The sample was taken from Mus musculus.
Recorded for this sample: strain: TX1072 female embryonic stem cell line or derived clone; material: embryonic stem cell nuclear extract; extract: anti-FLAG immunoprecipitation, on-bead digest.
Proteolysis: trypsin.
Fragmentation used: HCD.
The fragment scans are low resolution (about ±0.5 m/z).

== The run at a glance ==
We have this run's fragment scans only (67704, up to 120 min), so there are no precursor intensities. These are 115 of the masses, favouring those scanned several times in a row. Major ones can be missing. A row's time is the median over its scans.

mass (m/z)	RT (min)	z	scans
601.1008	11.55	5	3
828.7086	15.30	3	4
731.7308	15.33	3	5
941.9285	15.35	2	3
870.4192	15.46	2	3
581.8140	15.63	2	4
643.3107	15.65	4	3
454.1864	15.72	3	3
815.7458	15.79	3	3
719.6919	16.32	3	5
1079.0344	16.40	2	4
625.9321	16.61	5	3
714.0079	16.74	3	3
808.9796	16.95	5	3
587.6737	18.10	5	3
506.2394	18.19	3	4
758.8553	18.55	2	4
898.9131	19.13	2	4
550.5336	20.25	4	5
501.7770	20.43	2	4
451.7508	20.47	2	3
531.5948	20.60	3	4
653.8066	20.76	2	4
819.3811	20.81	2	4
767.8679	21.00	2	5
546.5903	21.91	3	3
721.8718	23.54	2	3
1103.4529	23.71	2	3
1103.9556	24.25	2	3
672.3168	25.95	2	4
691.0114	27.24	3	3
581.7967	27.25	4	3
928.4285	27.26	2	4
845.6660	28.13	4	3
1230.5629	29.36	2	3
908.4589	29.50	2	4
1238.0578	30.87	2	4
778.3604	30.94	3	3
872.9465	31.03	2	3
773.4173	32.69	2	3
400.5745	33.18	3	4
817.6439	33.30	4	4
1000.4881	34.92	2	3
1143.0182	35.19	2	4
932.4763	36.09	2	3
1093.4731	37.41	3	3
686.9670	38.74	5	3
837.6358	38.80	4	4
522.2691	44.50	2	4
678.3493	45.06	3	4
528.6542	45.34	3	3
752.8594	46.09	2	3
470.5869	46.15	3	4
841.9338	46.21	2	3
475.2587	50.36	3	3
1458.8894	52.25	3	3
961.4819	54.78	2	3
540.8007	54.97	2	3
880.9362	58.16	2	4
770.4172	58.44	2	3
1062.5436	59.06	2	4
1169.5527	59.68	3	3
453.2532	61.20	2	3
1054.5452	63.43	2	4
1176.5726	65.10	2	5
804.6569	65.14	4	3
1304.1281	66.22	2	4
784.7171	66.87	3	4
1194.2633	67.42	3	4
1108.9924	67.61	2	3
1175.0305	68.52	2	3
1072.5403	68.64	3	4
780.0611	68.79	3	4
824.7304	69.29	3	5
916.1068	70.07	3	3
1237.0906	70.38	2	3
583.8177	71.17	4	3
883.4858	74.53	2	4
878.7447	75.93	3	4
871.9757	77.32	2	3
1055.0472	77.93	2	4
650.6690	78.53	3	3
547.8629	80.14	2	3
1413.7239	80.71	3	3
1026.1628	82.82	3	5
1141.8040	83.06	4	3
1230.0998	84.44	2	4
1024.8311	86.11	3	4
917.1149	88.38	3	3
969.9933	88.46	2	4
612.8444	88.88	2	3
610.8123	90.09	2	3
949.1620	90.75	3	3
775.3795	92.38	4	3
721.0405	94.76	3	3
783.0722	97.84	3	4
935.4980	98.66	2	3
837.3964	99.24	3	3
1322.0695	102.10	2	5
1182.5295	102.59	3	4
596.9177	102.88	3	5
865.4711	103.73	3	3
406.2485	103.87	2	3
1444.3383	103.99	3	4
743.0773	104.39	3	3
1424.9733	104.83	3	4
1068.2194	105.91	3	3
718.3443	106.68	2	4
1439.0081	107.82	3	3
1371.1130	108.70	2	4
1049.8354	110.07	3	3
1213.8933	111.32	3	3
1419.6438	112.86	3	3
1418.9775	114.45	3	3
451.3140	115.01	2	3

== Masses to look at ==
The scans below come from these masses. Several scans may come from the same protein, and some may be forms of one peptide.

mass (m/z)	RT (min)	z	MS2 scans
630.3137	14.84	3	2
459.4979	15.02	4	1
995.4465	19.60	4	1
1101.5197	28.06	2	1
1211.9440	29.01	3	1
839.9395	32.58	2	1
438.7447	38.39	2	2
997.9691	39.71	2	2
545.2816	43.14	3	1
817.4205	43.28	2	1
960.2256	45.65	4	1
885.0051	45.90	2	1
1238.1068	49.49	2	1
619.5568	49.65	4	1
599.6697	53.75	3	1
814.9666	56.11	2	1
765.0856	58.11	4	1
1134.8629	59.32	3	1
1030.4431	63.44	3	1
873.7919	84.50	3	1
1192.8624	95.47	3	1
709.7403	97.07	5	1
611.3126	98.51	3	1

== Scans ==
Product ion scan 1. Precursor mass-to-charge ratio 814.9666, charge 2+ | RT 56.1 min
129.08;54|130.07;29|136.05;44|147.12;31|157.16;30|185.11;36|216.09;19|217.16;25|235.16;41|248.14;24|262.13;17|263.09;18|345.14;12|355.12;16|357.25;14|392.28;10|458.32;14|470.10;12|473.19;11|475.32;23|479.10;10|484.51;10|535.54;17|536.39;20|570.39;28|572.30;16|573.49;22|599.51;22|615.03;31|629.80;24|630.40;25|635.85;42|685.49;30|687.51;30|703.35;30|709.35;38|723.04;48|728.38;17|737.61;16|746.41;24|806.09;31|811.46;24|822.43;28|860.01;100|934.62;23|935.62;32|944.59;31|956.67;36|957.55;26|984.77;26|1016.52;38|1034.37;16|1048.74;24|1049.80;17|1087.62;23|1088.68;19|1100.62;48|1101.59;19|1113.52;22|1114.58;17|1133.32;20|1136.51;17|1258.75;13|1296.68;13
Proposed peptides:
* ALADSGGIEKLVNITK, confident, 99%
Source protein: Plakophilin-4 (Pkp4, Q68FH0)
Annotated peaks:
y1-H2O 129.08
y14^2+ 723.04
b2 185.11
p-H2O^2+ 806.09
y8 944.59
y1 147.12
a2 157.16
b8 685.49
y6 or y13^2+ 687.51
y12^2+ 629.80
y2 248.14
y4 475.32
b7 572.30
b5 or y4-NH3 458.32
y12 1258.75

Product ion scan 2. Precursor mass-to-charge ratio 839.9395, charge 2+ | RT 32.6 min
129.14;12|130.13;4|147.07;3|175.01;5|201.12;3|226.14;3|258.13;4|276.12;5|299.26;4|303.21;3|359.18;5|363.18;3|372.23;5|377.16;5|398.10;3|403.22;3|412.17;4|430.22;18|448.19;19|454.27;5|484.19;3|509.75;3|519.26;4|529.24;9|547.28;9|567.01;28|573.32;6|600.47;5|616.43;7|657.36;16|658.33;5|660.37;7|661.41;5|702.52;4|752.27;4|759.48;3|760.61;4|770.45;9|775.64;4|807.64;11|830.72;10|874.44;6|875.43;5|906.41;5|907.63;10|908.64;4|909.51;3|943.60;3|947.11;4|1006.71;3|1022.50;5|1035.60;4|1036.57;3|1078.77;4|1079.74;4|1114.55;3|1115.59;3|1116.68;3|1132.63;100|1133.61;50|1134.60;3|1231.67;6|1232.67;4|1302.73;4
Proposed peptides:
* SGMTAVPQHLGPSLQR, confident, 99%
Source protein: Plakophilin-4 (Pkp4, Q68FH0)
Annotated peaks:
y10 1132.63
y10 M+1 1133.61
y10^2+ 567.01
b5 448.19
b5-H2O 430.22
y6 657.36
y8 907.63
p-H2O^2+ 830.72
y7 770.45
b6-H2O 529.24
b6 547.28
y11 1231.67
y8^2+ 454.27
y6 M+1 658.33
b4 377.16
b3 276.12
y1 175.01
b10 1022.50
b4-H2O 359.18
y5 600.47
y12 1302.73
y8 M+1 908.64
y13^2+ 702.52
a6 519.26
b3-H2O 258.13
y9 1035.60
y11 M+1 1232.67
y10-H2O 1114.55
y2 303.21
y9 M+1 1036.57

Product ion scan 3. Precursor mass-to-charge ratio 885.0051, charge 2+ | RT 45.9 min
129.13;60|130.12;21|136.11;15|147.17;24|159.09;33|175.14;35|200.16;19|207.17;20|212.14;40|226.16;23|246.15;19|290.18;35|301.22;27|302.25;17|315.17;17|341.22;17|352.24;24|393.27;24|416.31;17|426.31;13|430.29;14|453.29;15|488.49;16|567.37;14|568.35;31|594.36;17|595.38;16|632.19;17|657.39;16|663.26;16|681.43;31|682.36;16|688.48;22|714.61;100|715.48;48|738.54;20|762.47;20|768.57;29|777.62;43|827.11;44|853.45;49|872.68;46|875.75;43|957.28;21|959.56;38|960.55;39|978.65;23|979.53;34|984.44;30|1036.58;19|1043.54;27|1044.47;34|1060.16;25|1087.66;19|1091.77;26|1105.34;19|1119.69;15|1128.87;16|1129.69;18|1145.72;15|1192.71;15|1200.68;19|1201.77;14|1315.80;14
Proposed peptides:
* LTHTDLKPENILFVK at M+1, confident, 99%
Source protein: Dual specificity protein kinase CLK1 (Clk1, P22518) (or a close relative)
Annotated peaks:
y1-H2O 129.13
p-H2O^2+ 875.75
y13^2+ 777.62
y8 959.56
b6 681.43
b5 568.35
b3 352.24
y3 393.27
y1 147.17
b12^2+ 688.48
y10 1200.68
y2 246.15
y9 1087.66
b6 M+1 682.36
b6-H2O 663.26
y4-H2O 488.49
b4 453.29
y11 1315.80
y10 M+1 1201.77

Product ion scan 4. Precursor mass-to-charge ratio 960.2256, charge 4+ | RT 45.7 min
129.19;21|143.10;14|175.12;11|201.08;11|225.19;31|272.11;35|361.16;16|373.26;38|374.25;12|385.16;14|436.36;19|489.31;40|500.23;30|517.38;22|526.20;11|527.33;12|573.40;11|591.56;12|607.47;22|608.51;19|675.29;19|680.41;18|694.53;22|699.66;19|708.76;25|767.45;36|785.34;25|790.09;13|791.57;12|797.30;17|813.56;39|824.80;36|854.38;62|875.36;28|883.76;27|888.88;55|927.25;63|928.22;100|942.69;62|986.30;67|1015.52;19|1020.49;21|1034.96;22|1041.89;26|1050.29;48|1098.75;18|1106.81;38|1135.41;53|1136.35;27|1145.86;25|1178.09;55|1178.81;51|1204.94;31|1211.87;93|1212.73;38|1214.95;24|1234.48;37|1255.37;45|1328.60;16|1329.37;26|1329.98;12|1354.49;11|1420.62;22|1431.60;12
Proposed peptides:
* SHPSLSTTNQQM[Oxidation]SPIIQSGSSKPSPIYISSYSSPAR at M+1, fairly confident, 85%
Source protein: a variant or close relative of Plakophilin-4 (Pkp4, Q68FH0)
Annotated peaks:
y23^2+ 1211.87
y19^2+ 986.30
y8 854.38
y18^2+ 942.69
y20^2+ 1050.29
y24^2+ 1255.37
b15^2+ 813.56
y21^2+ 1106.81
y7 767.45
b2 225.19
y5-NH3 500.23
b13^2+ 708.76
y5 517.38
y6 680.41
b12 1328.60
b11^2+ 591.56
b10^2+ 527.33
b26^2+ 1354.49
y1 175.12

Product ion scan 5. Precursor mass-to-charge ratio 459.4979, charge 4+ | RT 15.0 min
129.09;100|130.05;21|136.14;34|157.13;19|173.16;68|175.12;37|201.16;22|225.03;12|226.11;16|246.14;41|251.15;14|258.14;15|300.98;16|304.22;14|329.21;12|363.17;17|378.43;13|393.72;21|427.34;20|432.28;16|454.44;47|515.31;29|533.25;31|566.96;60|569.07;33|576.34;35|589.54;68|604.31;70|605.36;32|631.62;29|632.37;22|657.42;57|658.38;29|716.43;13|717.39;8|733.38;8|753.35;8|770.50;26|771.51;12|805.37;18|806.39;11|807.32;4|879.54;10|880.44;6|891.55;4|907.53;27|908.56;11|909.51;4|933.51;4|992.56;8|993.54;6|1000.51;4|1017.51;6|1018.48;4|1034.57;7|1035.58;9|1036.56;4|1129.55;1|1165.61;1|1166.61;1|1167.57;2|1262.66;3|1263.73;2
Relative to scan 2, the neutral mass is about 156.10 Da heavier. Shared peaks include scan 2's y1, y6, y7, y8, y8^2+, y9 and y10^2+. Moved by the same mass: scan 2's b3 to 432.28 (b4 here), b5 to 604.31 (b6 here).
Proposed peptides:
* RSGMTAVPQHLGPSLQR, confident, 99%
Source protein: Plakophilin-4 (Pkp4, Q68FH0)
Annotated peaks:
a1 129.09
b6 604.31
b11^2+ 589.54
y10^2+ 566.96
y6 657.42
y8^2+ 454.44
y1 175.12
a6 576.34
b6 M+1 605.36
b5 or b10^2+ 533.25
b5-H2O 515.31
y6 M+1 658.38
y8 907.53
y7 770.50
b11^3+ 393.72
y1-H2O 157.13
b4 432.28
y5^2+ or b3 300.98
b2-H2O 226.11
y10^3+ 378.43
y7 M+1 771.51
y6^2+ 329.21
y8 M+1 908.56
y9 1035.58
y7-NH3 753.35
y9-H2O 1017.51
y9-H2O M+1 1018.48
y9 M+1 1036.56

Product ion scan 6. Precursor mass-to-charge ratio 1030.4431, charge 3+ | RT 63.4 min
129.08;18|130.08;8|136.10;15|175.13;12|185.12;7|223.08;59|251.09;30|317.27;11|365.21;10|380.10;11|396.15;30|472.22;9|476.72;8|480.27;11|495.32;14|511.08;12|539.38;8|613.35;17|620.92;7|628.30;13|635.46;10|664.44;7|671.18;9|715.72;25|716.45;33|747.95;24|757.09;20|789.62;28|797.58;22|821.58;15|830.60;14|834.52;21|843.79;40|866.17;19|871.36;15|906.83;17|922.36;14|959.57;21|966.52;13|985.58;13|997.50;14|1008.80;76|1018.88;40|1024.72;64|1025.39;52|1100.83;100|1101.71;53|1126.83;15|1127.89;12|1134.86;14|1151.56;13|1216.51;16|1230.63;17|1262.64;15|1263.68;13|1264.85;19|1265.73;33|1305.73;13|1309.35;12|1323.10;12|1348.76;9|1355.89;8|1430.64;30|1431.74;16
Proposed peptides:
* SYEDPYC[Dioxidation]DDRVHFPASTDYSTQYGLK, doubtful, 35%
Source protein: Plakophilin-4 (Pkp4, Q68FH0), if the peptide is right
Annotated peaks:
y19^2+ 1100.83
b17^2+ 1008.80
p-H2O^3+ 1024.72
a2 223.08
b2 251.09
y13 1430.64
y14^2+ 789.62
y13^2+ 715.72
y8 959.57
b12^2+ 757.09
y1-H2O 129.08
y13 M+1 1431.74
y11 1262.64
immonium Y 136.10
b4 495.32
b13^2+ 830.60
y17^2+ 985.58
y11 M+1 1263.68
b22^2+ 1305.73
b3 380.10
y4 480.27
y3 317.27
y23^2+ 1355.89

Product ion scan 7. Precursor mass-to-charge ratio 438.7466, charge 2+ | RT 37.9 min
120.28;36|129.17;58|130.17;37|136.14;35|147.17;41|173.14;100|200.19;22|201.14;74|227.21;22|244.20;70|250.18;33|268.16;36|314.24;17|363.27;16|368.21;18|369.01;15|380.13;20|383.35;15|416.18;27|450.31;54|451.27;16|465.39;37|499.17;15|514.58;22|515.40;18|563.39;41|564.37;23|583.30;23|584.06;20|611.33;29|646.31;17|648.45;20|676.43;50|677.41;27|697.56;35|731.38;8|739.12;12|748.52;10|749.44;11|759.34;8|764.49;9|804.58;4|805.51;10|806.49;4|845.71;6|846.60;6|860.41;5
Proposed peptides:
* AEIISLCK, confident, 99%
Source protein: Serrate RNA effector molecule homolog (Srrt, Q99MR6)
Annotated peaks:
a2 173.14
b2 201.14
y1-H2O 129.17
y4 450.31
y6 676.43
y5 563.39
y1 147.17
y2 250.18
y6 M+1 677.41
b3 314.24
y3 363.27
y4 M+1 451.27
y7 805.51
y7 M+1 806.49

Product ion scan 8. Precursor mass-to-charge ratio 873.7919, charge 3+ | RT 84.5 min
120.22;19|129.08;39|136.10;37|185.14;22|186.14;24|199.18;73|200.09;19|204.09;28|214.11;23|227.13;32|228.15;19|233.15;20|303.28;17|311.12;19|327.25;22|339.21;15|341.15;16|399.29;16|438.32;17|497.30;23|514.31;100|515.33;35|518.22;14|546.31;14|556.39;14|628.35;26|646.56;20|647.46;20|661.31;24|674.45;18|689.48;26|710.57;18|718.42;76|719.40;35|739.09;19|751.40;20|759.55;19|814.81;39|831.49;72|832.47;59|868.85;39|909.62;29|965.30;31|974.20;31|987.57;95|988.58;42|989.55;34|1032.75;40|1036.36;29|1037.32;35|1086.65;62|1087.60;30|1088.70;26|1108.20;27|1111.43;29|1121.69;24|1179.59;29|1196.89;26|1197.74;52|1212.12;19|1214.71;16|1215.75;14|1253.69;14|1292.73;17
Proposed peptides:
* LLGDFQQSCGKDIQVGVIGFPNVGK, confident, 99%
Source protein: Guanine nucleotide-binding protein-like 3 (Gnl3, Q8CI11)
Annotated peaks:
y5 514.31
y10 987.57
y7 718.42
a2 199.18
y8 831.49
y11 1086.65
y10 M+1 988.58
y16^2+ 814.81
y1-H2O 129.08
y7 M+1 719.40
y20^2+ 1037.32
y5 M+1 515.33
b2 227.13
y11 M+1 1087.60
y18^2+ 909.62
y21^2+ 1111.43
y2 204.09
y6 661.31
y2-H2O 186.14
y5-NH3 497.30
immonium F 120.22
b6 674.45
b12 1292.73
y3 303.28
b4 or y4-H2O 399.29
y12 1214.71
y24^2+ 1253.69
y12 M+1 1215.75
b5 546.31

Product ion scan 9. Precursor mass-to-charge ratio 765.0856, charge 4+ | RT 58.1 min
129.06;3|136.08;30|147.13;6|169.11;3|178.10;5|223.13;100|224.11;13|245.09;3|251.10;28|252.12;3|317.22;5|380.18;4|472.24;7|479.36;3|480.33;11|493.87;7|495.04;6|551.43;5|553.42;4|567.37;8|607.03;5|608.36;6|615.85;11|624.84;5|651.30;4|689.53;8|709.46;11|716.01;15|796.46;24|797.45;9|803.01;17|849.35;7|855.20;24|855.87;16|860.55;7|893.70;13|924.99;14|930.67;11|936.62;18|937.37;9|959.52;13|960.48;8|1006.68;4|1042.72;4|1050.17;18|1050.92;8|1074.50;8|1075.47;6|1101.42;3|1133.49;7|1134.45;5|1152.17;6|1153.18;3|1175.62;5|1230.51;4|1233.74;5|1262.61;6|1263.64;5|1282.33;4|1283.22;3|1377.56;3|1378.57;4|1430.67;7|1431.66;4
Proposed peptides:
* SYEDPYCDDRVHFPASTDYSTQYGLK, confident, 99%
Source protein: Plakophilin-4 (Pkp4, Q68FH0)
Annotated peaks:
a2 223.13
immonium Y 136.08
b2 251.10
y7 796.46
y22^3+ 855.20
b18^2+ 1050.17
y24^3+ 936.62
y13^2+ 716.01
y8 959.52
y23^3+ 893.70
y6 709.46
y4 480.33
y7 M+1 797.45
y9 1074.50
y8 M+1 960.48
y13 1430.67
y20^2+ 1152.17
y5 608.36
y11 1262.61
y9 M+1 1075.47
y1 147.13
y21^2+ 1233.74
y10 1175.62
y3 317.22
y11 M+1 1263.64
b3 380.18
y22^2+ 1282.33
y13 M+1 1431.66
y1-H2O 129.06

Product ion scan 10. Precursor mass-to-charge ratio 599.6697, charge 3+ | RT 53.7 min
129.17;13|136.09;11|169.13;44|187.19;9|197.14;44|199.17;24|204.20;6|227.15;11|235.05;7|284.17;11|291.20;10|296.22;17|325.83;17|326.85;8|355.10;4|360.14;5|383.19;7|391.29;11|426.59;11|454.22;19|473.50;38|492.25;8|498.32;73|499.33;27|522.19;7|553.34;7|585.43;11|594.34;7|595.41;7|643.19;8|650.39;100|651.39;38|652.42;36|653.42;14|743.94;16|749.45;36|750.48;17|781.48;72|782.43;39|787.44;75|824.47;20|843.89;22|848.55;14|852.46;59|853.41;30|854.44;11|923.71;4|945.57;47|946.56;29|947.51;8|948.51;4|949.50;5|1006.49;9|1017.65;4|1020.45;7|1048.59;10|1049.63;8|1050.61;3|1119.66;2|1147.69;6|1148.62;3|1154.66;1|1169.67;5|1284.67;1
Proposed peptides:
* RLLDPGEAPVVPVYSGK, confident, 99%
Source protein: NFATC2-interacting protein (Nfatc2ip, O09130)
Annotated peaks:
y6 650.39
b4 498.32
b7 781.48
b8 852.46
y9 945.57
b7 M+1 782.43
y6 M+1 651.39
y9^2+ 473.50
y7 749.45
b8 M+1 853.41
y9 M+1 946.56
b4 M+1 499.33
y4 454.22
y7 M+1 750.48
y6^2+ 325.83
y8 848.55
a1 or y1-H2O 129.17
b7^2+ 391.29
immonium Y 136.09
b8^2+ 426.59
b10 1048.59
y3 291.20
y2-NH3 187.19
b10 M+1 1049.63
b3 383.19
b5 595.41
y5 553.34
y2 204.20
b11 1147.69
b9 949.50
b11 M+1 1148.62

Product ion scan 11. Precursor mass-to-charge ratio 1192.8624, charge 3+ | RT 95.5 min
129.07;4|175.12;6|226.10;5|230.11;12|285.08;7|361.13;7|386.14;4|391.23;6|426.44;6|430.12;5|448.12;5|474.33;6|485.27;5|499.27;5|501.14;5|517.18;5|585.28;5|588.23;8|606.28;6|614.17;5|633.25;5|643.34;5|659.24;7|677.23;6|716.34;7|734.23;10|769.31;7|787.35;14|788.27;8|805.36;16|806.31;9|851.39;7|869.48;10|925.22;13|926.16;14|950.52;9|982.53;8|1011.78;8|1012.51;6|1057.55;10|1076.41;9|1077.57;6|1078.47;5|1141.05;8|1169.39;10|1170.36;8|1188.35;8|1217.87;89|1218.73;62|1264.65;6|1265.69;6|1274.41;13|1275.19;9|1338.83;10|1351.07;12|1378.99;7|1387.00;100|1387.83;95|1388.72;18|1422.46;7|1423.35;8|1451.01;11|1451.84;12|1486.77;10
Proposed peptides:
* DGGMSSAAGAPQLPGEEGDRSQDVWQWMLESER, confident, 99%
Source protein: Axin-2 (Axin2, O88566)
Annotated peaks:
y23^2+ 1387.00
y20^2+ 1217.87
b10 805.36
b10-H2O 787.35
y21^2+ 1274.41
y23^3+ or y14^2+ 925.22
b3 230.11
y25^2+ 1451.01
b9 734.23
y19^2+ 1169.39
y17^2+ 1076.41
b10 M+1 806.31
y7 950.52
y16^2+ 1011.78
b7-H2O 588.23
b10-H2O M+1 788.27
b8-H2O 659.24
b9-H2O 716.34
y24^2+ 1422.46
b4 361.13
b17-H2O^2+ 769.31
y1 175.12
b8 677.23
b12-H2O 1012.51
y9 1264.65
b7 606.28
y3 391.23
b5-H2O 430.12
y5 633.25
b5 448.12
b6-H2O 517.18

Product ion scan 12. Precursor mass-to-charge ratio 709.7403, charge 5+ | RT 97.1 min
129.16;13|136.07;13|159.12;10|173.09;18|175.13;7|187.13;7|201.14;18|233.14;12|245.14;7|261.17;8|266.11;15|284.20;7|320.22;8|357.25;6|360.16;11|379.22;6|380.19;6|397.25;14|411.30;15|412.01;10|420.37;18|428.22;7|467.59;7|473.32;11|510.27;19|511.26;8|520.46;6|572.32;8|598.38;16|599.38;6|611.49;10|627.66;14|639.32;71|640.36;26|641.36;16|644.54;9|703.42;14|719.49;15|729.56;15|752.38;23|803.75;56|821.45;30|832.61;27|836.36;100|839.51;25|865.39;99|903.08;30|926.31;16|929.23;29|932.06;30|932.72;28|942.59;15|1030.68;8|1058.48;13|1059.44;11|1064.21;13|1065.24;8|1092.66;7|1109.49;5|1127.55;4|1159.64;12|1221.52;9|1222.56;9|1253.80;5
Proposed peptides:
* HQMLEISLS[Phospho]PDSPLKVLMSHYEEAMGLSGHK, tentative, 60%
* HQMLEISLSPDS[Phospho]PLKVLMSHYEEAMGLSGHK, doubtful, 25%
* HQMLEIS[Phospho]LSPDSPLKVLMSHYEEAMGLSGHK, doubtful, 5%
The doubt is over which residue is modified.
Source protein: NFATC2-interacting protein (Nfatc2ip, O09130)
Annotated peaks (top candidate):
y15-H2O^2+ 836.36
y23^3+ 865.39
b5 639.32
y22-H2O^3+ or y22-NH3^3+ 803.75
b7-H2O 821.45
y25^3+ 932.06
y24^3+ 903.08
b5 M+1 640.36
b7 839.51
b6 752.38
b4 510.27
b7^2+ 420.37
y6 598.38
b2 266.11
y4-NH3 or b7-H2O^2+ 411.30
b3 397.25
y19^2+ 1064.21
y10 1058.48
immonium Y 136.07
y1-H2O 129.16
y11^2+ 611.49
y11 1221.52
y11 M+1 1222.56
b5^2+ 320.22
y2 284.20
y4 428.22
b3-H2O 379.22
y6 M+1 599.38

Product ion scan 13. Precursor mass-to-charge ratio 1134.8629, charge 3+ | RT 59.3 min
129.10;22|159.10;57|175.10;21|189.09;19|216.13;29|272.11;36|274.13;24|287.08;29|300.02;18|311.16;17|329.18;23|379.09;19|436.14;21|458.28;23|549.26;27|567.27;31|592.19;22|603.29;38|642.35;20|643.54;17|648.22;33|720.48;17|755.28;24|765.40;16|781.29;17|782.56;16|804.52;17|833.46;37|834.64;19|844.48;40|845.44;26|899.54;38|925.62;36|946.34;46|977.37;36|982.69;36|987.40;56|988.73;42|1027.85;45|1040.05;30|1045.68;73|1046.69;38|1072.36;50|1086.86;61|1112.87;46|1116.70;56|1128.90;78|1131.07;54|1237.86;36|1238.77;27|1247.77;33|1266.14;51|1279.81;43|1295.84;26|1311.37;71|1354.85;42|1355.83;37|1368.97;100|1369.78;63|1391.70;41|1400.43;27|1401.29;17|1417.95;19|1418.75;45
Proposed peptides:
* STTNYVDFYSTKRPSYRAEQYPGSPDSWV at M+1, fairly confident, 85%
Source protein: Plakophilin-4 (Pkp4, Q68FH0)
Annotated peaks:
y23^2+ 1368.97
p-H2O^3+ 1128.90
y22^2+ 1311.37
immonium W 159.10
y19^2+ 1112.87
b21^2+ or b11 1279.81
y8 844.48
y5 603.29
y21^2+ 1237.86
b5 567.27
b5-H2O 549.26
b24^2+ 1400.43
y8 M+1 845.44
b2 189.09
b7 781.29
b13^2+ 782.56

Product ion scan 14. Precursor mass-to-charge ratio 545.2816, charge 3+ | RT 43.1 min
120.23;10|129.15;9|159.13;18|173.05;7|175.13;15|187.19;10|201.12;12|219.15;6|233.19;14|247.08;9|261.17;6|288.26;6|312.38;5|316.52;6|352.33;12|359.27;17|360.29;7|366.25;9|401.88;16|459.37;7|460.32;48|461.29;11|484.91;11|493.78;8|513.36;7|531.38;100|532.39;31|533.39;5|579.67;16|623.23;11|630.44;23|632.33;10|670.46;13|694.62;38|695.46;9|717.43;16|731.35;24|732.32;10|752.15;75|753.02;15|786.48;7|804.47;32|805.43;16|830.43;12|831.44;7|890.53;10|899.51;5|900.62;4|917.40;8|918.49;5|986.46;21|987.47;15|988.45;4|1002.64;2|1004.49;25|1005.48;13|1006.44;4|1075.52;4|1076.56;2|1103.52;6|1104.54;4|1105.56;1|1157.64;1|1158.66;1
Proposed peptides:
* MDNDRVVSSVATALR, confident, 99%
Source protein: Plakophilin-4 (Pkp4, Q68FH0)
Annotated peaks:
y5 531.38
y14^2+ 752.15
y4 460.32
y13^2+ 694.62
y8 804.47
y5 M+1 532.39
b9 1004.49
b6 731.35
y6 630.44
b9-H2O 986.46
y3 359.27
y7 717.43
y8 M+1 805.43
y1 175.13
b9-H2O M+1 987.47
b9 M+1 1005.48
b7 830.43
y4 M+1 461.29
b5 632.33
b6 M+1 732.32
b2 247.08
b6^2+ 366.25
b8 917.40
b8^2+ 459.37
y5-H2O 513.36
y8-H2O 786.48
b7 M+1 831.44
y2 288.26
b10 1103.52
a2 219.15
b8-H2O 899.51
b8 M+1 918.49
b10 M+1 1104.54
y10 1002.64

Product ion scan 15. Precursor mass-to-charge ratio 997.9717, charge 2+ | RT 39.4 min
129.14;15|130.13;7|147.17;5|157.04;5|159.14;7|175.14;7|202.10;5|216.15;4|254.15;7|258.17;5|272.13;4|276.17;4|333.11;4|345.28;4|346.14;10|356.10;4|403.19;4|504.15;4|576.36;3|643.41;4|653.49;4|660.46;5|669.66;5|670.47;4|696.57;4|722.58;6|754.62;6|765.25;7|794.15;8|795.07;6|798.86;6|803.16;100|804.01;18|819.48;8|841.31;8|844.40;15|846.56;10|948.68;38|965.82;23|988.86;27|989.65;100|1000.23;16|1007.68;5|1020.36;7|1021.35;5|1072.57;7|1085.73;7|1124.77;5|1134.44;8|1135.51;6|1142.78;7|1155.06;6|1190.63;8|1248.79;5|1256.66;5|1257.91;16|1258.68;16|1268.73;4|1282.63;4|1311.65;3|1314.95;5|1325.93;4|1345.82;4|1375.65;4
Proposed peptides:
* RPSYRAEQYPGSPDSWV, confident, 99%
Source protein: Plakophilin-4 (Pkp4, Q68FH0)
Annotated peaks:
b14^2+ 803.16
p-H2O^2+ 988.86
a1 129.14
y8 844.40
b15^2+ 846.56
b9-NH3 1134.44
b2 254.15
immonium W 159.14
b10 1248.79
b5 660.46
b4 504.15
b5-NH3 643.41
b12-NH3 1375.65

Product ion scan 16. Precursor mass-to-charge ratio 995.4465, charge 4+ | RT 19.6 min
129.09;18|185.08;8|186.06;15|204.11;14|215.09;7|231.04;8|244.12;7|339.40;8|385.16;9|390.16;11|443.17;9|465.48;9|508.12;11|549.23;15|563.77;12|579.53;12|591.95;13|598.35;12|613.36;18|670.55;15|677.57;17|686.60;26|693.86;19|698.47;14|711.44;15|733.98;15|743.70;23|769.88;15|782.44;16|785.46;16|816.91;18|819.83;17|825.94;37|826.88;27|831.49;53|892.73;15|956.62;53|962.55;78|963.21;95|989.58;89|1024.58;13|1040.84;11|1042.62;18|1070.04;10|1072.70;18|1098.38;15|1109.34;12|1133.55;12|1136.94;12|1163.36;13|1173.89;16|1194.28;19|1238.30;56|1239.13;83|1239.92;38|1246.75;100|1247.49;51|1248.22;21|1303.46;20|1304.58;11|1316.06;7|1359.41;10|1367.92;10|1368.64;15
Proposed peptides: no reliable match

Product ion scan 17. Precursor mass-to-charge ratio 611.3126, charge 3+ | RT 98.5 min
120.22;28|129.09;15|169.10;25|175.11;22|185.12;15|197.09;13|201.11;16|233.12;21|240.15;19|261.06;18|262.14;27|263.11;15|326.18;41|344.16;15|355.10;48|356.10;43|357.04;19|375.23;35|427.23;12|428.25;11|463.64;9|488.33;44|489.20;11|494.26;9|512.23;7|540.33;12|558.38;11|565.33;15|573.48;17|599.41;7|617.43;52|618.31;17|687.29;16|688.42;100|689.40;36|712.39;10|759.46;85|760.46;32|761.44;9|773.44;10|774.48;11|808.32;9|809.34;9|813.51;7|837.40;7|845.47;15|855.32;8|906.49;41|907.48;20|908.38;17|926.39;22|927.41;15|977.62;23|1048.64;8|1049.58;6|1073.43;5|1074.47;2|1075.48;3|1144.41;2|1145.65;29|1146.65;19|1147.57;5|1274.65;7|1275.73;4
Proposed peptides:
* EMTPVEPAAFAAELISR, confident, 99%
Source protein: Axin-2 (Axin2, O88566)
Annotated peaks:
y6 688.42
y7 759.46
y5 617.43
y4 488.33
y8 906.49
y6 M+1 689.40
y3 375.23
y7 M+1 760.46
y11 1145.65
immonium F 120.22
y2 262.14
y9 977.62
y1 175.11
b9 926.39
a2 233.12
y8 M+1 907.48
y11 M+1 1146.65
b2 261.06
y5 M+1 618.31
y11^2+ 573.48
b6 687.29
b3-H2O or b6^2+ 344.16
b9 M+1 927.41
b5-H2O 540.33
b5 558.38
b9^2+ 463.64
y10 1048.64
b8 855.32
b8-H2O 837.40
y12 1274.65
y10 M+1 1049.58
b10 1073.43
y12 M+1 1275.73
b10 M+1 1074.47
b11 1144.41

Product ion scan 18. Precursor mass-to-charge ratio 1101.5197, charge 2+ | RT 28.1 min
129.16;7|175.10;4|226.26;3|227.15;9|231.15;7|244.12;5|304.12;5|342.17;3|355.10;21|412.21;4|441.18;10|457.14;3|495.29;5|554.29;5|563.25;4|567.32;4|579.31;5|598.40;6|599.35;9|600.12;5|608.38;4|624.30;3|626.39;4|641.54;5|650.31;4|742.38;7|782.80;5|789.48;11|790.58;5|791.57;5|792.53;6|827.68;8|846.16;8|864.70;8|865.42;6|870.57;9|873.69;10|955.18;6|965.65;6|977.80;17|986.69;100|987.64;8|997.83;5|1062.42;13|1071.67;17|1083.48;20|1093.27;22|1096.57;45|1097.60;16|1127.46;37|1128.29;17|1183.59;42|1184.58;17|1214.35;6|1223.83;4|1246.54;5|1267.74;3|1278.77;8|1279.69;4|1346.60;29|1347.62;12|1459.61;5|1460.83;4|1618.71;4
Proposed peptides:
* TEPEQGTLYSPEQTSLHER, confident, 99%
Source protein: a variant or close relative of Plakophilin-4 (Pkp4, Q68FH0)
Annotated peaks:
y17^2+ 986.69
y9 1096.57
y10 1183.59
y11 1346.60
y10 M+1 1184.58
y9 M+1 1097.60
y11 M+1 1347.62
y15^2+ 873.69
y3 441.18
y7 870.57
y6 742.38
b2 231.15
y12 1459.61
y2 304.12
y4 554.29
y5 641.54
y1 175.10
b5-H2O 567.32
b4 457.14

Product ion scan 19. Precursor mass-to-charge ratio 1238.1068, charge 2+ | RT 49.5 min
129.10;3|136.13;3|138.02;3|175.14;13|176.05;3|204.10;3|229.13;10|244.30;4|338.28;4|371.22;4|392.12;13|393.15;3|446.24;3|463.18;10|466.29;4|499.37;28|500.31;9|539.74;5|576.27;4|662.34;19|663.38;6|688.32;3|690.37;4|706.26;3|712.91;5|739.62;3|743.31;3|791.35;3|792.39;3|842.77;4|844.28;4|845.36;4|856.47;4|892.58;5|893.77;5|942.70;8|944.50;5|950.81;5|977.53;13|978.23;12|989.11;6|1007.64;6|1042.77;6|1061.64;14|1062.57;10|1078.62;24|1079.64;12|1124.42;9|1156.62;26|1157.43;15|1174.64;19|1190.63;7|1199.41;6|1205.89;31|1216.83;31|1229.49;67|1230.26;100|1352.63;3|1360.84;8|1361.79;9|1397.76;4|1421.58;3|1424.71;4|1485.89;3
Proposed peptides:
* NNYALNTAATYAEPYRPVQYR, confident, 99%
Source protein: Plakophilin-4 (Pkp4, Q68FH0)
Annotated peaks:
p-H2O^2+ 1229.49
y8 1078.62
y5 662.34
y8-NH3 1061.64
y1 175.14
b3 392.12
y8 M+1 1079.64
b4 463.18
y8-NH3 M+1 1062.57
b2 229.13
y19^2+ 1124.42
y9-NH3 1190.63
y18^2+ 1042.77
y5 M+1 663.38
y3 466.29
b13 1397.76
b8-H2O 844.28
y11-NH3 1424.71
b6 690.37
b5 576.27
y2 338.28
b3 M+1 393.15
immonium Y 136.13
b7 791.35
b4-NH3 446.24

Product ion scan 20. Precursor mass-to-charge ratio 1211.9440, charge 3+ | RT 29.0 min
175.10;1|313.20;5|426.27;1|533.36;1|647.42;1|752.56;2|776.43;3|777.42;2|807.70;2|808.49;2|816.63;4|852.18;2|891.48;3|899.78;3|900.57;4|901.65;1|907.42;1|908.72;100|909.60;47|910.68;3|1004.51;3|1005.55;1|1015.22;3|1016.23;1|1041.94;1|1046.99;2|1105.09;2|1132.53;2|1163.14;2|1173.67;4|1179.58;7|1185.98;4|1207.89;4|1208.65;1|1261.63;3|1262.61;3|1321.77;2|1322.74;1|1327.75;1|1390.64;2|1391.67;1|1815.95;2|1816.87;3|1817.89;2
Proposed peptides:
* ALSPITSRSPGVAVSAPPKPQSPAQN[Deamidated]AASSQDGSQDK at M+1, doubtful, 30%
* ALSPITSRSPGVAVSAPPKPQ[Deamidated]SPAQNAASSQDGSQDK at M+1, doubtful, 5%
* ALSPITSRSPGVAVSAPPKPQSPAQ[Deamidated]NAASSQDGSQDK at M+1, doubtful, 5%
Source protein: E1A-binding protein p400 (Ep400, Q8CHI8), if the peptide is right
Annotated peaks (top candidate):
y18^2+ or b19^2+ 908.72
y10-H2O 1004.51
y18 1816.87
b26-H2O^2+ 1261.63
b36^3+ 1163.14
b8-H2O 808.49
y18 M+1 1817.89
y10-H2O M+1 1005.55

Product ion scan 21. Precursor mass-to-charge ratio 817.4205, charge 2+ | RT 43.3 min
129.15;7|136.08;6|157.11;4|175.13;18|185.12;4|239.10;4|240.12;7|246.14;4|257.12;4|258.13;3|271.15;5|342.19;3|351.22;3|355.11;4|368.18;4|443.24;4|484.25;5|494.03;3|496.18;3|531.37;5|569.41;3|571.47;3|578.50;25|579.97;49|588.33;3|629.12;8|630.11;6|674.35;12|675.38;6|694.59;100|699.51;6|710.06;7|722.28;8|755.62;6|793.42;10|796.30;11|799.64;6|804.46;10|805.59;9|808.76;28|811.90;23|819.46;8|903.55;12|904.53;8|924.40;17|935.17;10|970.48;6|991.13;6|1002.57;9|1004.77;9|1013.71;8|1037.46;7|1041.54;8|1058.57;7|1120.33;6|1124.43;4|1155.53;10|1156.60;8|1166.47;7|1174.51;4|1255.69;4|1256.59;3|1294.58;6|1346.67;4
Same neutral mass as scan 14, in a different charge state and at about the same time. Shared peaks include that scan's y1, y5, y8, y10 and y13^2+.
Proposed peptides:
* MDNDRVVSSVATALR, confident, 99%
Source protein: Plakophilin-4 (Pkp4, Q68FH0)
Annotated peaks:
y13^2+ 694.59
y11^2+ 579.97
p-H2O^2+ 808.76
y1 175.13
y9 903.55
y8 804.46
y10 1002.57
y9 M+1 904.53
y7-H2O 699.51
y5 531.37
y2-NH3 271.15
y12-H2O 1255.69
b11 1174.51
b13 1346.67
y1-H2O 157.11
y3-NH3 342.19
y12-H2O M+1 1256.59

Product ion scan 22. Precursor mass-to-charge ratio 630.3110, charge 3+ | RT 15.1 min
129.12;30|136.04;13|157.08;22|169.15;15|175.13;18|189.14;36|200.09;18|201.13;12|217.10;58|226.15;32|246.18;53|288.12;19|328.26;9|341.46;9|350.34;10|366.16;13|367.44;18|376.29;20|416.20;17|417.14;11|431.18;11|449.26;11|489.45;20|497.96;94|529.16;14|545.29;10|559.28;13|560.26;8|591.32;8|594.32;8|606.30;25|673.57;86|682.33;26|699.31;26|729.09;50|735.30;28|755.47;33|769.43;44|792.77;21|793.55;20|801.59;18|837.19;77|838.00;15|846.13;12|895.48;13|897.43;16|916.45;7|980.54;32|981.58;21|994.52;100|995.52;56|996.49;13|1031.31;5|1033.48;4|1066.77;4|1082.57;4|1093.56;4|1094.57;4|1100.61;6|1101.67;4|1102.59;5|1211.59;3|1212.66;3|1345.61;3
Proposed peptides:
* QTSNPNGPVPQYQTTTR, confident, 99%
Source protein: Plakophilin-4 (Pkp4, Q68FH0)
Annotated peaks:
y8 994.52
y8^2+ 497.96
y8 M+1 995.52
y6 769.43
y3^2+ 189.14
b7-NH3 682.33
b7 699.31
y5 606.30
y1-H2O 157.08
y1 175.13
y7 897.43
b9 895.48
immonium Y 136.04
b4 431.18
y7^2+ 449.26
b7^2+ 350.34
b11-H2O 1102.59
y9 1093.56

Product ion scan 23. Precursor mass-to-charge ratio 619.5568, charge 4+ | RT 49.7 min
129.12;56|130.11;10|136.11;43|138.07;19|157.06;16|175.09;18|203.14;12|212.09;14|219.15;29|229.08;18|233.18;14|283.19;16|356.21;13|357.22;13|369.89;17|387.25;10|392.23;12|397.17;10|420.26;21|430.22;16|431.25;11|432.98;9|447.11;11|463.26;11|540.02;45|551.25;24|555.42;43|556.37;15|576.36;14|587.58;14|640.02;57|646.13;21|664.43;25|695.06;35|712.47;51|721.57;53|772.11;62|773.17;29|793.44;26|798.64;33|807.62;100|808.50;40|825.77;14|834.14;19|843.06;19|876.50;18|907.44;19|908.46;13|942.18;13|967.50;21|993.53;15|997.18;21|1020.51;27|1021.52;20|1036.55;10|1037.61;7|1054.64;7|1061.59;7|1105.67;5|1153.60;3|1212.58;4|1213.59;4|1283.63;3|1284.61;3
The same neutral mass as scan 19, in a different charge state and at about the same time. The peaks in common include scan 19's b2, b3, b4, b5 and y1.
Proposed peptides:
* NNYALNTAATYAEPYRPVQYR, confident, 99%
Source protein: Plakophilin-4 (Pkp4, Q68FH0)
Annotated peaks:
y13^2+ 807.62
y12^2+ 772.11
y10^2+ 640.02
y11^2+ 721.57
y11-H2O^2+ 712.47
y8^2+ 540.02
immonium Y 136.11
y13-H2O^2+ 798.64
y14^2+ 843.06
b16^2+ 907.44
y1 175.09
b2 229.08
y4^2+ 283.19
y1-H2O 157.06
b2-NH3 212.09
b5 576.36
b3 392.23
b4 463.26
y8-NH3 1061.59

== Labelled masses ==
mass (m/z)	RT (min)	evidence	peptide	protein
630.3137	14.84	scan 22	QTSNPNGPVPQYQTTTR	Pkp4
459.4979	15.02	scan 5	RSGMTAVPQHLGPSLQR	Pkp4
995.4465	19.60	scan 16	unassigned	-
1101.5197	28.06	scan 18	TEPEQGTLYSPEQTSLHER	a variant or close relative of Pkp4
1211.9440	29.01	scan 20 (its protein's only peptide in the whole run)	ALSPITSRSPGVAVSAPPKPQSPAQN[Deamidated]AASSQDGSQDK at M+1 (only a guess)	Ep400, if the peptide is right (rests on one peptide)
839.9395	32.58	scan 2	SGMTAVPQHLGPSLQR	Pkp4
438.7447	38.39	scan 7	AEIISLCK	Srrt
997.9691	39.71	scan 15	RPSYRAEQYPGSPDSWV	Pkp4
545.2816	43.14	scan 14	MDNDRVVSSVATALR	Pkp4
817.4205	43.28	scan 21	MDNDRVVSSVATALR	Pkp4
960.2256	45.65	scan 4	SHPSLSTTNQQM[Oxidation]SPIIQSGSSKPSPIYISSYSSPAR at M+1	a variant or close relative of Pkp4
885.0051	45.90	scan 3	LTHTDLKPENILFVK at M+1	Clk1 (or a close relative)
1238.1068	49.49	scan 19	NNYALNTAATYAEPYRPVQYR	Pkp4
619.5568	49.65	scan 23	NNYALNTAATYAEPYRPVQYR	Pkp4
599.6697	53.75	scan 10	RLLDPGEAPVVPVYSGK	Nfatc2ip
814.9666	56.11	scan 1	ALADSGGIEKLVNITK	Pkp4
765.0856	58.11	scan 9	SYEDPYCDDRVHFPASTDYSTQYGLK	Pkp4
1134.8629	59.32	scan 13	STTNYVDFYSTKRPSYRAEQYPGSPDSWV at M+1	Pkp4
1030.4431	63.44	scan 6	SYEDPYC[Dioxidation]DDRVHFPASTDYSTQYGLK (only a guess)	Pkp4, if the peptide is right
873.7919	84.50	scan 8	LLGDFQQSCGKDIQVGVIGFPNVGK	Gnl3
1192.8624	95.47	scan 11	DGGMSSAAGAPQLPGEEGDRSQDVWQWMLESER	Axin2
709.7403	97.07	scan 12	HQMLEISLS[Phospho]PDSPLKVLMSHYEEAMGLSGHK (site uncertain)	Nfatc2ip
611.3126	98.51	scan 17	EMTPVEPAAFAAELISR	Axin2

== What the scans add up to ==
- Scans 1, 2, 4, 5, 9, 13, 14, 15, 18, 19, 21, 22 and 23: 11 peptides of Plakophilin-4 (Pkp4, Q68FH0) or of its close relatives. Scan 6 may belong here too.
- Scans 10 and 12: 2 peptides of NFATC2-interacting protein (Nfatc2ip, O09130). These scans cover residues 104-120 and 351-381 of its 412 residues.
- Scans 11 and 17: 2 peptides of Axin-2 (Axin2, O88566). These scans cover residues 361-377 and 594-626 of its 840 residues.